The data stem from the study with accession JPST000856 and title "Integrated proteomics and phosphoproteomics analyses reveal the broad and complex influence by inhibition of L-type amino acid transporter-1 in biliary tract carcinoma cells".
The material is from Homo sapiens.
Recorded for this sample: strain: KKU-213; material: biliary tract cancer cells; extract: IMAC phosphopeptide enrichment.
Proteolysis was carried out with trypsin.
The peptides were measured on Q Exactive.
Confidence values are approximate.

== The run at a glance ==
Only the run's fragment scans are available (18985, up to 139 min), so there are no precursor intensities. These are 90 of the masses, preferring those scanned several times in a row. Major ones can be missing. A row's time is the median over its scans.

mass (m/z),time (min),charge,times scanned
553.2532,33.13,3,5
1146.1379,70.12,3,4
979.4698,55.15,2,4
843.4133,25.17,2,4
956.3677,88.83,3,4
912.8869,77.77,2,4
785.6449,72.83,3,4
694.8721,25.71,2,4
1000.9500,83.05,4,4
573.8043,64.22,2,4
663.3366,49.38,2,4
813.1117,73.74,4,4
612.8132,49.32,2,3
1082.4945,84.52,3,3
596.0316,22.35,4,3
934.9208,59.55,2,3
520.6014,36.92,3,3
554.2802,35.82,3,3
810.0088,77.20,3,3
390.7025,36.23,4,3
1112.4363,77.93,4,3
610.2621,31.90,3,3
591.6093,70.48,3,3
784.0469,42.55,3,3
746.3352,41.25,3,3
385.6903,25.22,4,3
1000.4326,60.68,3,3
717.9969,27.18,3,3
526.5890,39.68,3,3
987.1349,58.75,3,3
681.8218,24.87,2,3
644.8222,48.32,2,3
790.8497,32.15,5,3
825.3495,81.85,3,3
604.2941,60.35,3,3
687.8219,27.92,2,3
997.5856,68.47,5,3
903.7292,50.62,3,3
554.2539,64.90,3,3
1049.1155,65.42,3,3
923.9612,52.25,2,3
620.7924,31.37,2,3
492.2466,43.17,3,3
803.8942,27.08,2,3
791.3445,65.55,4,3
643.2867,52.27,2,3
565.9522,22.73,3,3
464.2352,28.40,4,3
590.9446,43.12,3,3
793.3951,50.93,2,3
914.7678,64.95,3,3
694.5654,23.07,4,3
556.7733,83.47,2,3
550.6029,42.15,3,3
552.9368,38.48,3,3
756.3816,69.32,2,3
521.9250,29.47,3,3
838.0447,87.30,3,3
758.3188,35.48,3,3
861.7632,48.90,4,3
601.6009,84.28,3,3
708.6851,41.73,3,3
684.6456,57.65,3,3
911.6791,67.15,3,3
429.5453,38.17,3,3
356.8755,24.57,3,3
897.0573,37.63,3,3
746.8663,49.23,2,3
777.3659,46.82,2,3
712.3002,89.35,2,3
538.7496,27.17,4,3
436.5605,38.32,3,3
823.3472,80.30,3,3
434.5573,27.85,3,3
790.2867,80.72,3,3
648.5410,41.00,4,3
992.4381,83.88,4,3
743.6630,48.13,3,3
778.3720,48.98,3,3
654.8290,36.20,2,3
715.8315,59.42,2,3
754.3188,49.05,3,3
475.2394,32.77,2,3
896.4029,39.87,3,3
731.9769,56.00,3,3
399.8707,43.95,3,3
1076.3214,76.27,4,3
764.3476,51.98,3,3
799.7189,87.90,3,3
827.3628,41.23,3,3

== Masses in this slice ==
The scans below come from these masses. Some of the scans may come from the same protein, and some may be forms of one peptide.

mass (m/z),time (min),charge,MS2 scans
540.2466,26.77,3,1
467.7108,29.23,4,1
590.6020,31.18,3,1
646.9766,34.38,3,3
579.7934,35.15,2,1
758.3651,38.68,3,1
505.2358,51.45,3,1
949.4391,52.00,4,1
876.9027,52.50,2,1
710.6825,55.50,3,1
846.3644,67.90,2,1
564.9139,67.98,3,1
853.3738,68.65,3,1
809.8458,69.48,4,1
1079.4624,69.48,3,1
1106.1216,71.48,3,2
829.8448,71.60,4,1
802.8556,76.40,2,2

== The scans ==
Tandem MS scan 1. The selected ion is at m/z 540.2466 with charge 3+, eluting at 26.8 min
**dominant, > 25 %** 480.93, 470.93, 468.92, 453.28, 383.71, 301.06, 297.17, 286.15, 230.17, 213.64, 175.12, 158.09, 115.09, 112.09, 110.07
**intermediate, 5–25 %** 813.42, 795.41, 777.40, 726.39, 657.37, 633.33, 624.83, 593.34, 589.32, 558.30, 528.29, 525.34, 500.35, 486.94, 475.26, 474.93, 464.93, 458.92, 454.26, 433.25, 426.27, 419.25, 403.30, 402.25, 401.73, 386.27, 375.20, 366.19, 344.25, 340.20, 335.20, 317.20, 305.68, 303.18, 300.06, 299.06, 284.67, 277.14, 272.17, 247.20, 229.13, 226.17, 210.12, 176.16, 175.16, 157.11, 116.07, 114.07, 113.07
Top hit: (+229.16)-SHRS(+79.97)SVSS(+79.97)VGAR
Match probability: 0.45
Runners-up: (+229.16)-SHRS(+79.97)SVS(+79.97)SVGAR - 0.25; (+229.16)-SHRSS(+79.97)VSS(+79.97)VGAR - 0.15; (+229.16)-SHRSS(+79.97)VS(+79.97)SVGAR - 0.10
The doubt is over which residue is modified.
Peaks accounted for (first sequence): 175.12 -> y1; 110.07 -> immonium H; 383.71 -> b5-H3PO4(2+); 158.09 -> y1-NH3; 112.09 -> immonium R-NH3; 230.17 -> cleaved tag; 297.17 -> b3-NH3(2+); 286.15 -> y3-NH3; 303.18 -> y3; 317.20 -> b1; 454.26 -> b2; 305.68 -> b3(2+); 593.34 -> b3-NH3; 558.30 -> y6-H3PO4; 426.27 -> a2; 402.25 -> y4; 433.25 -> b6-H3PO4(2+); 229.13 -> y2-NH3; 157.11 -> y1-H2O; 340.20 -> b4-H3PO4(2+); 657.37 -> y7-H3PO4

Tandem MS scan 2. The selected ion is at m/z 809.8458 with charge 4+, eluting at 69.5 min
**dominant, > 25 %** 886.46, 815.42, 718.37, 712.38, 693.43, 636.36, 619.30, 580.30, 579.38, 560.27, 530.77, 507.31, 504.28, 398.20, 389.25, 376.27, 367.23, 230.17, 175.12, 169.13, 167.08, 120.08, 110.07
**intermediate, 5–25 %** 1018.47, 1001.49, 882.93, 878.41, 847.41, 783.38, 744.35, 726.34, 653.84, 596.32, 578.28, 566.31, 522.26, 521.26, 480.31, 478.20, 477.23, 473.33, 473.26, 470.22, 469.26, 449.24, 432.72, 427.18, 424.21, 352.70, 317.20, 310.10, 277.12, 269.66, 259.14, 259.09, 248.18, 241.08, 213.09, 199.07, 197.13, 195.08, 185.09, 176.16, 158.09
Top hit: (+229.16)-HIVNHDDVFEES(+79.97)EELS(+79.97)SDEEMK(+229.16)
Match probability: 0.35
Runners-up: (+229.16)-HIVNHDDVFEESEELS(+79.97)S(+79.97)DEEMK(+229.16) - 0.30; (+229.16)-HIVNHDDVFEES(+79.97)EELSS(+79.97)DEEMK(+229.16) - 0.25
The doubt is over which residue is modified.
Peaks accounted for (first sequence): 230.17 -> cleaved tag; 376.27 -> y1; 530.77 -> b7(2+); 507.31 -> y2; 110.07 -> immonium H; 718.37 -> b10(2+); 636.36 -> y3; 580.30 -> b8(2+); 120.08 -> immonium F; 367.23 -> b1; 693.43 -> b4; 579.38 -> b3; 653.84 -> b9(2+); 480.31 -> b2; 522.26 -> b11(3+); 473.26 -> b6(2+)

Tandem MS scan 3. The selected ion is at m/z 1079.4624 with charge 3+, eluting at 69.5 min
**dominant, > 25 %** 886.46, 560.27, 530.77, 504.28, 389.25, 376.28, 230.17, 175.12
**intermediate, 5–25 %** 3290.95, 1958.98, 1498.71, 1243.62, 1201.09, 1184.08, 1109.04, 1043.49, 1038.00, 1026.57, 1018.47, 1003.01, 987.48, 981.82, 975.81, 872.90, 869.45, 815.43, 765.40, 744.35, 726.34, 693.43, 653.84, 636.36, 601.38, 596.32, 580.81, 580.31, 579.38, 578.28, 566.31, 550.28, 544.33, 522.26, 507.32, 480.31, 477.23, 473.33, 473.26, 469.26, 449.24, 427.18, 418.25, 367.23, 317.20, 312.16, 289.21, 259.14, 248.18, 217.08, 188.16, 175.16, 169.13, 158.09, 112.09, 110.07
Top hit: (+229.16)-HIVNHDDVFEESEELS(+79.97)S(+79.97)DEEMK(+229.16)
Match probability: 0.50
Runners-up: (+229.16)-HIVNHDDVFEES(+79.97)EELS(+79.97)SDEEMK(+229.16) - 0.25; (+229.16)-HIVNHDDVFEES(+79.97)EELSS(+79.97)DEEMK(+229.16) - 0.20
The doubt is over which residue is modified.
Peaks accounted for (first sequence): 230.17 -> cleaved tag; 530.77 -> b7(2+); 376.28 -> y1; 110.07 -> immonium H; 693.43 -> b4; 507.32 -> y2; 579.38 -> b3; 367.23 -> b1; 480.31 -> b2; 765.40 -> y4; 522.26 -> b7-NH3(2+); 653.84 -> b9(2+); 580.81 -> b8(2+) 13C; 636.36 -> y3; 580.31 -> b8(2+); 473.26 -> b6(2+)

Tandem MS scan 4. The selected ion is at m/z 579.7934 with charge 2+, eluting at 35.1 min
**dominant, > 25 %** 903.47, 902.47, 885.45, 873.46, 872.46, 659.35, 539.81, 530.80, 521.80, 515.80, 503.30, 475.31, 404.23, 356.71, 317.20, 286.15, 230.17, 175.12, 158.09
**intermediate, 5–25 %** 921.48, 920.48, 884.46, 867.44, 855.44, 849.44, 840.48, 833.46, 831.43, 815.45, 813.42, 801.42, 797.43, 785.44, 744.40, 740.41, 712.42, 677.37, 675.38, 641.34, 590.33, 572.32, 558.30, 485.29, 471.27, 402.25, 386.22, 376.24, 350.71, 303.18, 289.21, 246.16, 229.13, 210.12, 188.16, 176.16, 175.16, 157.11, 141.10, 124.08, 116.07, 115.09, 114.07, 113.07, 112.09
Top hit: (+229.16)-SSVSS(+79.97)VGAR
Match probability: 0.90
Peaks accounted for: 530.80 -> precursor-H3PO4(2+); 175.12 -> y1; 230.17 -> cleaved tag; 158.09 -> y1-NH3; 503.30 -> b3; 404.23 -> b2; 286.15 -> y3-NH3; 659.35 -> b5-H3PO4; 475.31 -> a3; 317.20 -> b1; 402.25 -> y4; 112.09 -> immonium R-NH3; 386.22 -> b2-H2O; 376.24 -> a2; 289.21 -> a1; 229.13 -> y2-NH3; 303.18 -> y3; 744.40 -> y8-H3PO4; 590.33 -> b4; 558.30 -> y6-H3PO4; 485.29 -> b3-H2O; 471.27 -> y5-H3PO4; 572.32 -> b4-H2O; 157.11 -> y1-H2O; 246.16 -> y2; 815.45 -> b7-H3PO4

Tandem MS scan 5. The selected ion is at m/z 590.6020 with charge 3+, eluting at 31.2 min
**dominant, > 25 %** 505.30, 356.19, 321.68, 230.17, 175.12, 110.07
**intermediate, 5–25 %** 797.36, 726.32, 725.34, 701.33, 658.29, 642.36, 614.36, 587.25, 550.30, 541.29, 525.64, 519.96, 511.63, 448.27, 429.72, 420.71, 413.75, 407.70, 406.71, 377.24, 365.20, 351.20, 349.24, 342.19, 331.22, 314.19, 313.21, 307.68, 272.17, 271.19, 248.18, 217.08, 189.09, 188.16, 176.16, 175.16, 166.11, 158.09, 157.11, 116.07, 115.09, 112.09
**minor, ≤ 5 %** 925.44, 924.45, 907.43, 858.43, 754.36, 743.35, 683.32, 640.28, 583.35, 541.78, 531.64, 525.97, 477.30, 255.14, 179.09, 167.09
Top hit: (+229.16)-FAGHSEAGGGS(+79.97)GDRR
Match probability: 0.98
Peaks accounted for: 110.07 -> immonium H; 505.30 -> b3; 175.12 -> y1; 230.17 -> cleaved tag; 321.68 -> b4(2+); 356.19 -> b5-H2O(2+); 448.27 -> b2; 365.20 -> b5(2+); 377.24 -> b1; 166.11 -> y2(2+); 331.22 -> y2; 112.09 -> immonium R-NH3; 642.36 -> b4; 614.36 -> a4; 420.71 -> b6-H2O(2+); 349.24 -> a1; 314.19 -> y2-NH3; 158.09 -> y1-NH3; 407.70 -> y9-H3PO4(2+); 313.21 -> y2-H2O; 429.72 -> b6(2+); 217.08 -> int. SE; 157.11 -> y1-H2O; 189.09 -> int. SE-CO; 477.30 -> a3; 743.35 -> y8-H3PO4; 858.43 -> b6

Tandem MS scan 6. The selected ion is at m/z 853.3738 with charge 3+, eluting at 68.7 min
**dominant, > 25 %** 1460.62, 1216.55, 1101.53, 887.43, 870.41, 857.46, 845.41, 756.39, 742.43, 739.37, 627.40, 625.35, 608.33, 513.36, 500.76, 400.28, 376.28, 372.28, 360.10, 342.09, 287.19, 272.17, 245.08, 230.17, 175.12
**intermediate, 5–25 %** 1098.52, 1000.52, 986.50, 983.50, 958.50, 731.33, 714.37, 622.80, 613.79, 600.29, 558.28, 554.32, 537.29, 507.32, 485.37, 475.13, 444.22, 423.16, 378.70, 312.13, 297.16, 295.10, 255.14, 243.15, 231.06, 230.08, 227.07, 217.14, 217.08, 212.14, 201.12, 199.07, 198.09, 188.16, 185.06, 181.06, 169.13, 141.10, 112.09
Top hit: (+229.16)-GIINDDEDDEDLMMAS(+79.97)GRPR
Match probability: 0.99
Peaks accounted for: 400.28 -> b2; 513.36 -> b3; 857.46 -> b6; 230.17 -> cleaved tag; 742.43 -> b5; 272.17 -> y2; 372.28 -> a2; 287.19 -> b1; 245.08 -> int. DE; 627.40 -> b4; 756.39 -> y7-H3PO4; 1460.62 -> b11; 500.76 -> y9-H3PO4(2+); 1101.53 -> b8; 625.35 -> y6-H3PO4; 360.10 -> int. DDE; 887.43 -> y8-H3PO4; 1216.55 -> b9; 175.12 -> y1; 342.09 -> int. DDE-H2O; 227.07 -> int. DE-H2O; 231.06 -> int. DD; 255.14 -> y2-NH3; 986.50 -> b7; 554.32 -> y5-H3PO4; 378.70 -> y7-H3PO4(2+); 243.15 -> y4(2+); 958.50 -> a7; 444.22 -> y8-H3PO4(2+); 485.37 -> a3; 217.08 -> int. DE-CO; 558.28 -> y10-H3PO4(2+); 112.09 -> immonium R-NH3; 1000.52 -> y9-H3PO4; 475.13 -> int. DDED; 230.08 -> int. ND; 622.80 -> y11-H3PO4(2+)

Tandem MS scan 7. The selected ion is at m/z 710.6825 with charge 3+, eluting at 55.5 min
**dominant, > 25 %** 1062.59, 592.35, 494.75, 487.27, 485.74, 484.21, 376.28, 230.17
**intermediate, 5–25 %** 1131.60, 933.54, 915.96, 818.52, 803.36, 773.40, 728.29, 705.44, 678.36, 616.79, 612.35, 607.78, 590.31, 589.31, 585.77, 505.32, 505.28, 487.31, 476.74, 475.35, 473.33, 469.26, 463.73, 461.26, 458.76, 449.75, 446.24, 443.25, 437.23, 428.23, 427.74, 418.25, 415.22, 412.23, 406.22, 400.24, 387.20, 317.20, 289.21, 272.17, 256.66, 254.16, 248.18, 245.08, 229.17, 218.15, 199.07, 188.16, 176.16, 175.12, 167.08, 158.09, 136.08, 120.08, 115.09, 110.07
Top hit: (+229.16)-STS(+79.97)PRDDEDIISEK(+229.16)
Match probability: 0.99
Peaks accounted for: 230.17 -> cleaved tag; 487.27 -> b3-H3PO4; 376.28 -> y1; 592.35 -> y3; 484.21 -> int. PRDD; 1062.59 -> y7; 485.74 -> b7-H3PO4(2+); 705.44 -> y4; 818.52 -> y5; 505.32 -> y2; 773.40 -> y11(2+); 428.23 -> b6-H3PO4(2+); 254.16 -> int. PR; 317.20 -> b1; 933.54 -> y6; 245.08 -> int. DE; 400.24 -> b2-H2O; 728.29 -> int. PRDDED; 589.31 -> y8(2+); 487.31 -> y2-H2O; 607.78 -> b9-H3PO4(2+); 418.25 -> b2; 289.21 -> a1

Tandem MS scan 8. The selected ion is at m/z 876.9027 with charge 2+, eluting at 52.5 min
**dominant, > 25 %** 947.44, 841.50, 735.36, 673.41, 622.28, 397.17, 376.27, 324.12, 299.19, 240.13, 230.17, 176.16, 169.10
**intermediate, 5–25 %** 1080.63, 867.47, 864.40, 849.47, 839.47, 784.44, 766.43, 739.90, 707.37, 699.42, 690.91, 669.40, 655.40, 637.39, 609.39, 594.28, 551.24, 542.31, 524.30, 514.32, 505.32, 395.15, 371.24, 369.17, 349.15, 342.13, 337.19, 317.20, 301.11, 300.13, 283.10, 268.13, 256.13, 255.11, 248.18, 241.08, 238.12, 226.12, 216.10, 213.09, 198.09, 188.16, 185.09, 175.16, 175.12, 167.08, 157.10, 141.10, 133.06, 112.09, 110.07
Top hit: (+229.16)-S(+79.97)PGALETPSAAGSQGN
Match probability: 0.90
Peaks accounted for: 230.17 -> cleaved tag; 397.17 -> b1; 622.28 -> b4; 947.44 -> b7-H2O; 735.36 -> b5; 133.06 -> y1; 216.10 -> int. AGS; 867.47 -> b7-H3PO4; 864.40 -> b6; 766.43 -> b6-H3PO4; 300.13 -> y3-H2O; 238.12 -> int. PSA-H2O; 524.30 -> b4-H3PO4; 256.13 -> int. PSA; 551.24 -> b3; 594.28 -> a4; 637.39 -> b5-H3PO4; 198.09 -> int. AGS-H2O; 301.11 -> y3-NH3; 369.17 -> a1; 226.12 -> int. PGA; 707.37 -> a5

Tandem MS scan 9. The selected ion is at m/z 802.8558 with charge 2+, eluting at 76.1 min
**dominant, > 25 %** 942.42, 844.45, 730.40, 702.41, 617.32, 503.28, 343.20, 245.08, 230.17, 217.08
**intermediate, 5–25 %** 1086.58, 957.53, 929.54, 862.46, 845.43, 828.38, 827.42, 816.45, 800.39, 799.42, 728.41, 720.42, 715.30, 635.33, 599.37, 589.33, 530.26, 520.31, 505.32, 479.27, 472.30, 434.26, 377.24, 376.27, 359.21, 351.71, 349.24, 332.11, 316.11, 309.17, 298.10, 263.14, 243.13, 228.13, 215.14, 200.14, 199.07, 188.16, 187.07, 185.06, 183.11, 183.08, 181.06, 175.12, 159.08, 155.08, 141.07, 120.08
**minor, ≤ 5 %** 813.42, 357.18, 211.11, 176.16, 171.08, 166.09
Top hit: (+229.16)-FGS(+79.97)NINLEADES
Match probability: 0.99
Peaks accounted for: 617.32 -> b4-H3PO4; 844.45 -> b6-H3PO4; 217.08 -> y2-H2O; 230.17 -> cleaved tag; 942.42 -> b6; 503.28 -> b3-H3PO4; 730.40 -> b5-H3PO4; 245.08 -> int. DE; 377.24 -> b1; 187.07 -> int. AD; 228.13 -> int. NI; 200.14 -> int. NI-CO; 243.13 -> int. LE; 434.26 -> b2; 800.39 -> a5; 828.38 -> b5; 349.24 -> a1; 957.53 -> b7-H3PO4; 298.10 -> int. EAD-H2O; 120.08 -> immonium F; 1086.58 -> b8-H3PO4; 715.30 -> b4; 159.08 -> int. AD-CO; 215.14 -> int. LE-CO; 316.11 -> int. EAD; 332.11 -> y3-H2O; 357.18 -> int. NLE

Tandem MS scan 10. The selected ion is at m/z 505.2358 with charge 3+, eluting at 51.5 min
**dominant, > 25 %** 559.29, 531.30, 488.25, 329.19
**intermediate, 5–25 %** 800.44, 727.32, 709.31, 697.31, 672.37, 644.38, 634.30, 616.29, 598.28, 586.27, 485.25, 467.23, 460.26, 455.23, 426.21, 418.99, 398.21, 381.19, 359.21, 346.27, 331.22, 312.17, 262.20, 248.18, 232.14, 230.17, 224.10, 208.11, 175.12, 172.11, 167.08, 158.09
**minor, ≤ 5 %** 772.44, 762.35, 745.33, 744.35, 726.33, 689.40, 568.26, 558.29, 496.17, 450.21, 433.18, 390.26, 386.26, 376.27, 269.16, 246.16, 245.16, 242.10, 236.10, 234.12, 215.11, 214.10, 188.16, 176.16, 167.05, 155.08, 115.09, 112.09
Top hit: (+229.16)-EEALQMSS(+79.97)PGR
Match probability: 0.90
Runners-up: (+229.16)-EEALQMS(+79.97)SPGR - 0.05
The doubt is over which residue is modified.
Peaks accounted for (first sequence): 488.25 -> b2; 559.29 -> b3; 329.19 -> y3; 531.30 -> a3; 672.37 -> b4; 359.21 -> b1; 460.26 -> a2; 230.17 -> cleaved tag; 175.12 -> y1; 485.25 -> y5-H3PO4; 644.38 -> a4; 398.21 -> y4-H3PO4; 331.22 -> a1; 312.17 -> y3-NH3; 616.29 -> y6-H3PO4; 800.44 -> b5; 158.09 -> y1-NH3; 232.14 -> y2; 744.35 -> y7-H3PO4; 772.44 -> a5; 215.11 -> y2-NH3; 112.09 -> immonium R-NH3; 155.08 -> int. PG

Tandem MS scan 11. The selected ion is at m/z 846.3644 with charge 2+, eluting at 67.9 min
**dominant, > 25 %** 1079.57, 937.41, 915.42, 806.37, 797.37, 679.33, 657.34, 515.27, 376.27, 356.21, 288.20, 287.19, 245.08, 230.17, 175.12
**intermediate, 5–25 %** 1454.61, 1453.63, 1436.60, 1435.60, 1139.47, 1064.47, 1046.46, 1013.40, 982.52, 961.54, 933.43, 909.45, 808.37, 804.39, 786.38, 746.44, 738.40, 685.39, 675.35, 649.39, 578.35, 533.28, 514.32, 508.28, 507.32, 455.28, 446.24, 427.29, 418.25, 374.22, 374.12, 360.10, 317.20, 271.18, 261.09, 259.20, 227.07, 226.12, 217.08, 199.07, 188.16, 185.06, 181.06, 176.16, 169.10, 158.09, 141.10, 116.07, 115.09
Top hit: (+229.16)-GS(+79.97)VSDEEMMELR
Match probability: 0.95
Peaks accounted for: 230.17 -> cleaved tag; 175.12 -> y1; 288.20 -> y2; 937.41 -> y7; 356.21 -> b2-H3PO4; 797.37 -> precursor-H3PO4(2+); 915.42 -> b7-H3PO4; 657.34 -> b5-H3PO4; 679.33 -> y5; 287.19 -> b1; 158.09 -> y1-NH3; 1046.46 -> b8-H3PO4; 786.38 -> b6-H3PO4; 455.28 -> b3-H3PO4; 271.18 -> y2-NH3; 1139.47 -> y9; 808.37 -> y6; 259.20 -> a1; 1013.40 -> b7; 374.12 -> int. DEE

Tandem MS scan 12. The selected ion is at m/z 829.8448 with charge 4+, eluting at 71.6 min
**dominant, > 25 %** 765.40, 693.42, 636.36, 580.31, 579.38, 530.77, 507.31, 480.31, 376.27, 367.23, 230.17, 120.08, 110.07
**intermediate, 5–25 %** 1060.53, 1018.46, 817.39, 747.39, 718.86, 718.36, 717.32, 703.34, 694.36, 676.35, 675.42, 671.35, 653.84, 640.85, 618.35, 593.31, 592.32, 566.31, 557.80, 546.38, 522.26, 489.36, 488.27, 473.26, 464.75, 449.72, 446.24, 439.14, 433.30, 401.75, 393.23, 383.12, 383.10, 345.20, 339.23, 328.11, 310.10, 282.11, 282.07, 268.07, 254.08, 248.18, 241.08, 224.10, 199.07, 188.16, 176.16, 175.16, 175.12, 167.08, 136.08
Top hit: (+229.16)-HIVNHDDVFEES(+79.97)EELS(+79.97)S(+79.97)DEEMK(+229.16)
Match probability: 0.95
Peaks accounted for: 376.27 -> y1; 530.77 -> b7(2+); 230.17 -> cleaved tag; 507.31 -> y2; 693.42 -> b4; 636.36 -> y3; 110.07 -> immonium H; 120.08 -> immonium F; 367.23 -> b1; 580.31 -> b8(2+); 480.31 -> b2; 579.38 -> b3; 765.40 -> y4; 473.26 -> b6(2+); 1060.53 -> b7; 747.39 -> y4-H2O; 522.26 -> b11(3+); 618.35 -> y3-H2O; 464.75 -> b6-NH3(2+); 718.86 -> b10(2+) 13C; 718.36 -> b10(2+); 653.84 -> b9(2+); 817.39 -> b12-H3PO4(2+); 339.23 -> a1

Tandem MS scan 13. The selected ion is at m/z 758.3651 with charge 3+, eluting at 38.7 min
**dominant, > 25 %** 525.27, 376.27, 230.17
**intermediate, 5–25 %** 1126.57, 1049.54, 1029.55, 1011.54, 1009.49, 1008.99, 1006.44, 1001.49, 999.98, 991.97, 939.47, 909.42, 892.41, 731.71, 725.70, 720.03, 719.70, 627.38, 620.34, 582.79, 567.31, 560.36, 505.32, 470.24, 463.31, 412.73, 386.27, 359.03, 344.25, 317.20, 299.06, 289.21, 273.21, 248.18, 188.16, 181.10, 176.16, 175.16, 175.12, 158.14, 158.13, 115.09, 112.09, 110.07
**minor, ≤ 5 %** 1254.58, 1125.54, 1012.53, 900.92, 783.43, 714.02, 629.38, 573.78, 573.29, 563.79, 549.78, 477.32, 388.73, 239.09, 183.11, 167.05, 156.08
Top hit: (+229.16)-SPGRSS(+79.97)LDDSGERDEK(+229.16)
Match probability: 0.50
Runners-up: (+229.16)-SPGRS(+79.97)SLDDSGERDEK(+229.16) - 0.50
The doubt is over which residue is modified.
Peaks accounted for (first sequence): 230.17 -> cleaved tag; 525.27 -> y7(2+); 376.27 -> y1; 317.20 -> b1; 505.32 -> y2; 725.70 -> precursor-H3PO4(3+); 1126.57 -> b9-H3PO4; 582.79 -> y8(2+); 620.34 -> y3; 289.21 -> a1; 112.09 -> immonium R-NH3; 1011.54 -> b8-H3PO4; 627.38 -> b4; 1049.54 -> y7; 563.79 -> b9-H3PO4(2+); 388.73 -> y4(2+); 573.78 -> y8-H2O(2+); 783.43 -> b6-H3PO4

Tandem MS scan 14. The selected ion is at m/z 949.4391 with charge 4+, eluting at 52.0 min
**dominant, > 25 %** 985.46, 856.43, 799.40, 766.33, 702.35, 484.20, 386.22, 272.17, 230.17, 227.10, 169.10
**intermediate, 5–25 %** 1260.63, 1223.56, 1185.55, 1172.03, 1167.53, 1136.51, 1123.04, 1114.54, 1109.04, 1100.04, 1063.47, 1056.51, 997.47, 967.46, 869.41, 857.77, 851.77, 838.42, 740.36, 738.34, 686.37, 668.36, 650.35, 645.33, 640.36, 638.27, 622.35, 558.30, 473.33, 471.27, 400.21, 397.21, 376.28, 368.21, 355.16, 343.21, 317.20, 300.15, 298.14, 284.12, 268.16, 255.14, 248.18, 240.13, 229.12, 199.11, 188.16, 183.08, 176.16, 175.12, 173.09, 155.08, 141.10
Top hit: (+229.16)-SS(+79.97)PGQPEAGPEGAQERPSQAAPAVEAEGPGSSQAPR via the M+1 peak
Match probability: 0.90
Peaks accounted for: 856.43 -> y9; 386.22 -> b2-H3PO4; 799.40 -> y8; 230.17 -> cleaved tag; 766.33 -> b5; 169.10 -> int. AP; 985.46 -> y10; 272.17 -> y2; 702.35 -> y7; 227.10 -> int. PE; 484.20 -> b2; 175.12 -> y1; 1056.51 -> y11; 141.10 -> int. AP-CO; 558.30 -> y5; 645.33 -> y6; 155.08 -> int. PG; 255.14 -> y2-NH3; 1185.55 -> y12; 638.27 -> b4; 268.16 -> int. PAV; 298.14 -> int. PEA; 199.11 -> int. PE-CO; 668.36 -> b5-H3PO4; 343.21 -> y3; 400.21 -> y8(2+); 317.20 -> b1; 355.16 -> int. QPE; 738.34 -> a5; 397.21 -> int. PAVE; 229.12 -> int. VE; 838.42 -> y9-H2O; 967.46 -> y10-H2O; 284.12 -> int. GPE; 1063.47 -> b8; 1167.53 -> y12-H2O; 471.27 -> y4; 300.15 -> int. AVE; 240.13 -> int. AAP

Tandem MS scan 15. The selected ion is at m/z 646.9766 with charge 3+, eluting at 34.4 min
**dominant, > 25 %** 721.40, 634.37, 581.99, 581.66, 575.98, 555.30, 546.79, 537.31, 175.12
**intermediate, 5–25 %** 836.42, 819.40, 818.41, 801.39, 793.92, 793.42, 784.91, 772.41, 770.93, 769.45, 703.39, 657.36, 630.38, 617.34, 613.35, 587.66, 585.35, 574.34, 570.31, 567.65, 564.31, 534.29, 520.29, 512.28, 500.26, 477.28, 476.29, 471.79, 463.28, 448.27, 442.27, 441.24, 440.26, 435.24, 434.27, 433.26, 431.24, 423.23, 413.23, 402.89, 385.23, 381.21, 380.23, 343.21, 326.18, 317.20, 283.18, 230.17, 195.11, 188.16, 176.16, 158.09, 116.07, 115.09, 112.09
Top hit: (+229.16)-SNS(+79.97)LRRDS(+79.97)PPPPAR
Match probability: 0.98
Peaks accounted for: 634.37 -> y6; 175.12 -> y1; 537.31 -> y5; 440.26 -> y4; 230.17 -> cleaved tag; 423.23 -> y4-NH3; 500.26 -> b3-H3PO4; 703.39 -> y7-H3PO4; 431.24 -> b2; 520.29 -> y5-NH3; 112.09 -> immonium R-NH3; 463.28 -> b6-H3PO4(2+); 317.20 -> b1; 617.34 -> y6-NH3; 818.41 -> y8-H3PO4; 195.11 -> int. PP; 613.35 -> b4-H3PO4; 326.18 -> y3-NH3; 158.09 -> y1-NH3; 343.21 -> y3; 385.23 -> b5-H3PO4(2+); 413.23 -> b2-H2O; 769.45 -> b5-H3PO4

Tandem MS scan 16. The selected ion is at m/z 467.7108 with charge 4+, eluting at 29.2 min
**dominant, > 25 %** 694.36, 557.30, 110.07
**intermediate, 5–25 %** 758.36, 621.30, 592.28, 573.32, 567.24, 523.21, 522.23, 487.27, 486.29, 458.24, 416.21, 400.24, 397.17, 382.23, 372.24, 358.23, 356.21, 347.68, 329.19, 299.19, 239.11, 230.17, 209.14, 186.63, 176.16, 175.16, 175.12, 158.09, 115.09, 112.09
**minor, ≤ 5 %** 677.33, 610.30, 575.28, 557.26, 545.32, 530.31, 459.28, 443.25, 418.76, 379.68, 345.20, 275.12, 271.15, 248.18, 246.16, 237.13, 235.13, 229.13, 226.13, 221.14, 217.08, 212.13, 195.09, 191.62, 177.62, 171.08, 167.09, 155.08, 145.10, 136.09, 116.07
Top hit: (+229.16)-S(+79.97)TSATDTHHVEM(+15.99)AR
Match probability: 0.95
Peaks accounted for: 110.07 -> immonium H; 694.36 -> y6-CH4SO; 557.30 -> y5-CH4SO; 230.17 -> cleaved tag; 400.24 -> b2-H3PO4; 175.12 -> y1; 458.24 -> y4-CH4SO; 567.24 -> b3-H2O; 487.27 -> b3-H3PO4; 758.36 -> y6; 621.30 -> y5; 158.09 -> y1-NH3; 329.19 -> y3-CH4SO; 112.09 -> immonium R-NH3; 522.23 -> y4; 397.17 -> b1; 347.68 -> y6-CH4SO(2+); 246.16 -> y2; 229.13 -> y2-NH3; 557.26 -> a3; 379.68 -> y6(2+); 575.28 -> b9-H3PO4(2+)

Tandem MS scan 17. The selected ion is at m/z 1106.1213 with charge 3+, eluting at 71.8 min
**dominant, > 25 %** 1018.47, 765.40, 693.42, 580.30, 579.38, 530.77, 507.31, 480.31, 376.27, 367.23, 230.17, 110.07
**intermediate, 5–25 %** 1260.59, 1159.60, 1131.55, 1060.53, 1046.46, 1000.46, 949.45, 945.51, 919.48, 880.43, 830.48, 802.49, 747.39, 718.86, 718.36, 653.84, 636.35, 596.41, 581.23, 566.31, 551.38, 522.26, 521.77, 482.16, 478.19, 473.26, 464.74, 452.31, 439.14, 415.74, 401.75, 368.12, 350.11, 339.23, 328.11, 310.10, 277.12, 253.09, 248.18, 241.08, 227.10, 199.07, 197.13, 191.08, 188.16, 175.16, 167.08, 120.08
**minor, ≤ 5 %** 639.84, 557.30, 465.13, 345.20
The same neutral mass as scan 12, in a different charge state and at about the same time. Shared peaks include that scan's b7(2+), b8(2+), b9(2+), b10(2+), y1, y2, y3 and y4.
Top hit: (+229.16)-HIVNHDDVFEES(+79.97)EELS(+79.97)S(+79.97)DEEMK(+229.16)
Match probability: 0.90
Peaks accounted for: 530.77 -> b7(2+); 230.17 -> cleaved tag; 367.23 -> b1; 376.27 -> y1; 693.42 -> b4; 480.31 -> b2; 110.07 -> immonium H; 579.38 -> b3; 507.31 -> y2; 580.30 -> b8(2+); 765.40 -> y4; 1060.53 -> b7; 522.26 -> b7-NH3(2+); 473.26 -> b6(2+); 636.35 -> y3; 747.39 -> y4-H2O; 120.08 -> immonium F; 1159.60 -> b8; 452.31 -> a2; 368.12 -> int. HDD; 653.84 -> b9(2+); 339.23 -> a1; 830.48 -> b5; 945.51 -> b6; 880.43 -> y5; 482.16 -> int. NHDD; 253.09 -> int. HD; 415.74 -> b5(2+); 949.45 -> y6-H3PO4; 464.74 -> b6-NH3(2+); 277.12 -> int. FE; 802.49 -> a5; 718.86 -> b10(2+) 13C; 718.36 -> b10(2+); 521.77 -> b7-H2O(2+); 551.38 -> a3

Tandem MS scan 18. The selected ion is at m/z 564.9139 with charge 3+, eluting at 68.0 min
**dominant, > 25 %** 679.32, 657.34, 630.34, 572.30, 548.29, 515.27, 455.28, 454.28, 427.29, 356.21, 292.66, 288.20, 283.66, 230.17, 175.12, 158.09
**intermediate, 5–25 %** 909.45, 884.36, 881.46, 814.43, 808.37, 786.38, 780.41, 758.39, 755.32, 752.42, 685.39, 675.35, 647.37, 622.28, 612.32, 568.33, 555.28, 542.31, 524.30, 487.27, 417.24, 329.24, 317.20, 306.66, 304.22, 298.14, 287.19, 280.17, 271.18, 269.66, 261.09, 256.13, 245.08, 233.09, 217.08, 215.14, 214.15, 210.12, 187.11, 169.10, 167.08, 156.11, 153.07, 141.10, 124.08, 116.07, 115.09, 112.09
Top hit: (+229.16)-GS(+79.97)VSDEEMMELR via the M+1 peak
Match probability: 0.99
Peaks accounted for: 175.12 -> y1; 455.28 -> b3-H3PO4; 288.20 -> y2; 230.17 -> cleaved tag; 548.29 -> y4; 356.21 -> b2-H3PO4; 657.34 -> b5-H3PO4; 679.32 -> y5; 158.09 -> y1-NH3; 287.19 -> b1; 417.24 -> y3; 542.31 -> b4-H3PO4; 271.18 -> y2-NH3; 786.38 -> b6-H3PO4; 622.28 -> b4-H2O; 808.37 -> y6; 755.32 -> b5; 112.09 -> immonium R-NH3; 884.36 -> b6

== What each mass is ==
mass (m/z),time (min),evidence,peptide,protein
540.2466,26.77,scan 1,(+229.16)-SHRS(+79.97)SVSS(+79.97)VGAR (site uncertain),FRMD8P1 (or a close relative)
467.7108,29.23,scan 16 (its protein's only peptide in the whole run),(+229.16)-S(+79.97)TSATDTHHVEM(+15.99)AR,BCKDK (rests on one peptide)
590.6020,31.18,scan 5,(+229.16)-FAGHSEAGGGS(+79.97)GDRR,PAK4
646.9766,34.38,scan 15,(+229.16)-SNS(+79.97)LRRDS(+79.97)PPPPAR,PAK4
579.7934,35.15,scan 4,(+229.16)-SSVSS(+79.97)VGAR,FRMD8P1 (or a close relative)
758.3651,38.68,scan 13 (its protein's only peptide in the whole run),(+229.16)-SPGRSS(+79.97)LDDSGERDEK(+229.16) (site uncertain),GRAMD1C (rests on one peptide)
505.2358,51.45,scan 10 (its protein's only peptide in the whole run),(+229.16)-EEALQMSS(+79.97)PGR (site uncertain),ASXL2 (rests on one peptide)
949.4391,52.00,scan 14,(+229.16)-SS(+79.97)PGQPEAGPEGAQERPSQAAPAVEAEGPGSSQAPR via the M+1 peak,TXLNA
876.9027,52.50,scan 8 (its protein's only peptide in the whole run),(+229.16)-S(+79.97)PGALETPSAAGSQGN,PALM2AKAP2 (rests on one peptide)
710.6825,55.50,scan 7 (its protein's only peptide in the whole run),(+229.16)-STS(+79.97)PRDDEDIISEK(+229.16),N4BP2 (rests on one peptide)
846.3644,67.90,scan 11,(+229.16)-GS(+79.97)VSDEEMMELR,LCP1
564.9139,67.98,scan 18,(+229.16)-GS(+79.97)VSDEEMMELR via the M+1 peak,LCP1
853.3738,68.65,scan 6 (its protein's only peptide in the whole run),(+229.16)-GIINDDEDDEDLMMAS(+79.97)GRPR,WDHD1 (rests on one peptide)
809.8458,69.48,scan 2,(+229.16)-HIVNHDDVFEES(+79.97)EELS(+79.97)SDEEMK(+229.16) (site uncertain),ERBIN
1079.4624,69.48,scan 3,(+229.16)-HIVNHDDVFEESEELS(+79.97)S(+79.97)DEEMK(+229.16) (site uncertain),ERBIN
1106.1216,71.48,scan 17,(+229.16)-HIVNHDDVFEES(+79.97)EELS(+79.97)S(+79.97)DEEMK(+229.16),ERBIN
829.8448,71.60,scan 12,(+229.16)-HIVNHDDVFEES(+79.97)EELS(+79.97)S(+79.97)DEEMK(+229.16),ERBIN
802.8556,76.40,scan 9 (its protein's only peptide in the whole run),(+229.16)-FGS(+79.97)NINLEADES,PFDN4 (rests on one peptide)

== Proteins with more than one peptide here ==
- Scans 1 and 4: 2 peptides of Putative FERM domain-containing protein FRMD8P1 (FRMD8P1, Q9BZ68). These scans cover residues 17-28 of its 369 residues. Each could also come from a close relative.
- Scans 5 and 15: 2 peptides of Serine/threonine-protein kinase PAK 4 (PAK4, O96013). These scans cover residues 97-110 and 138-152 of its 591 residues.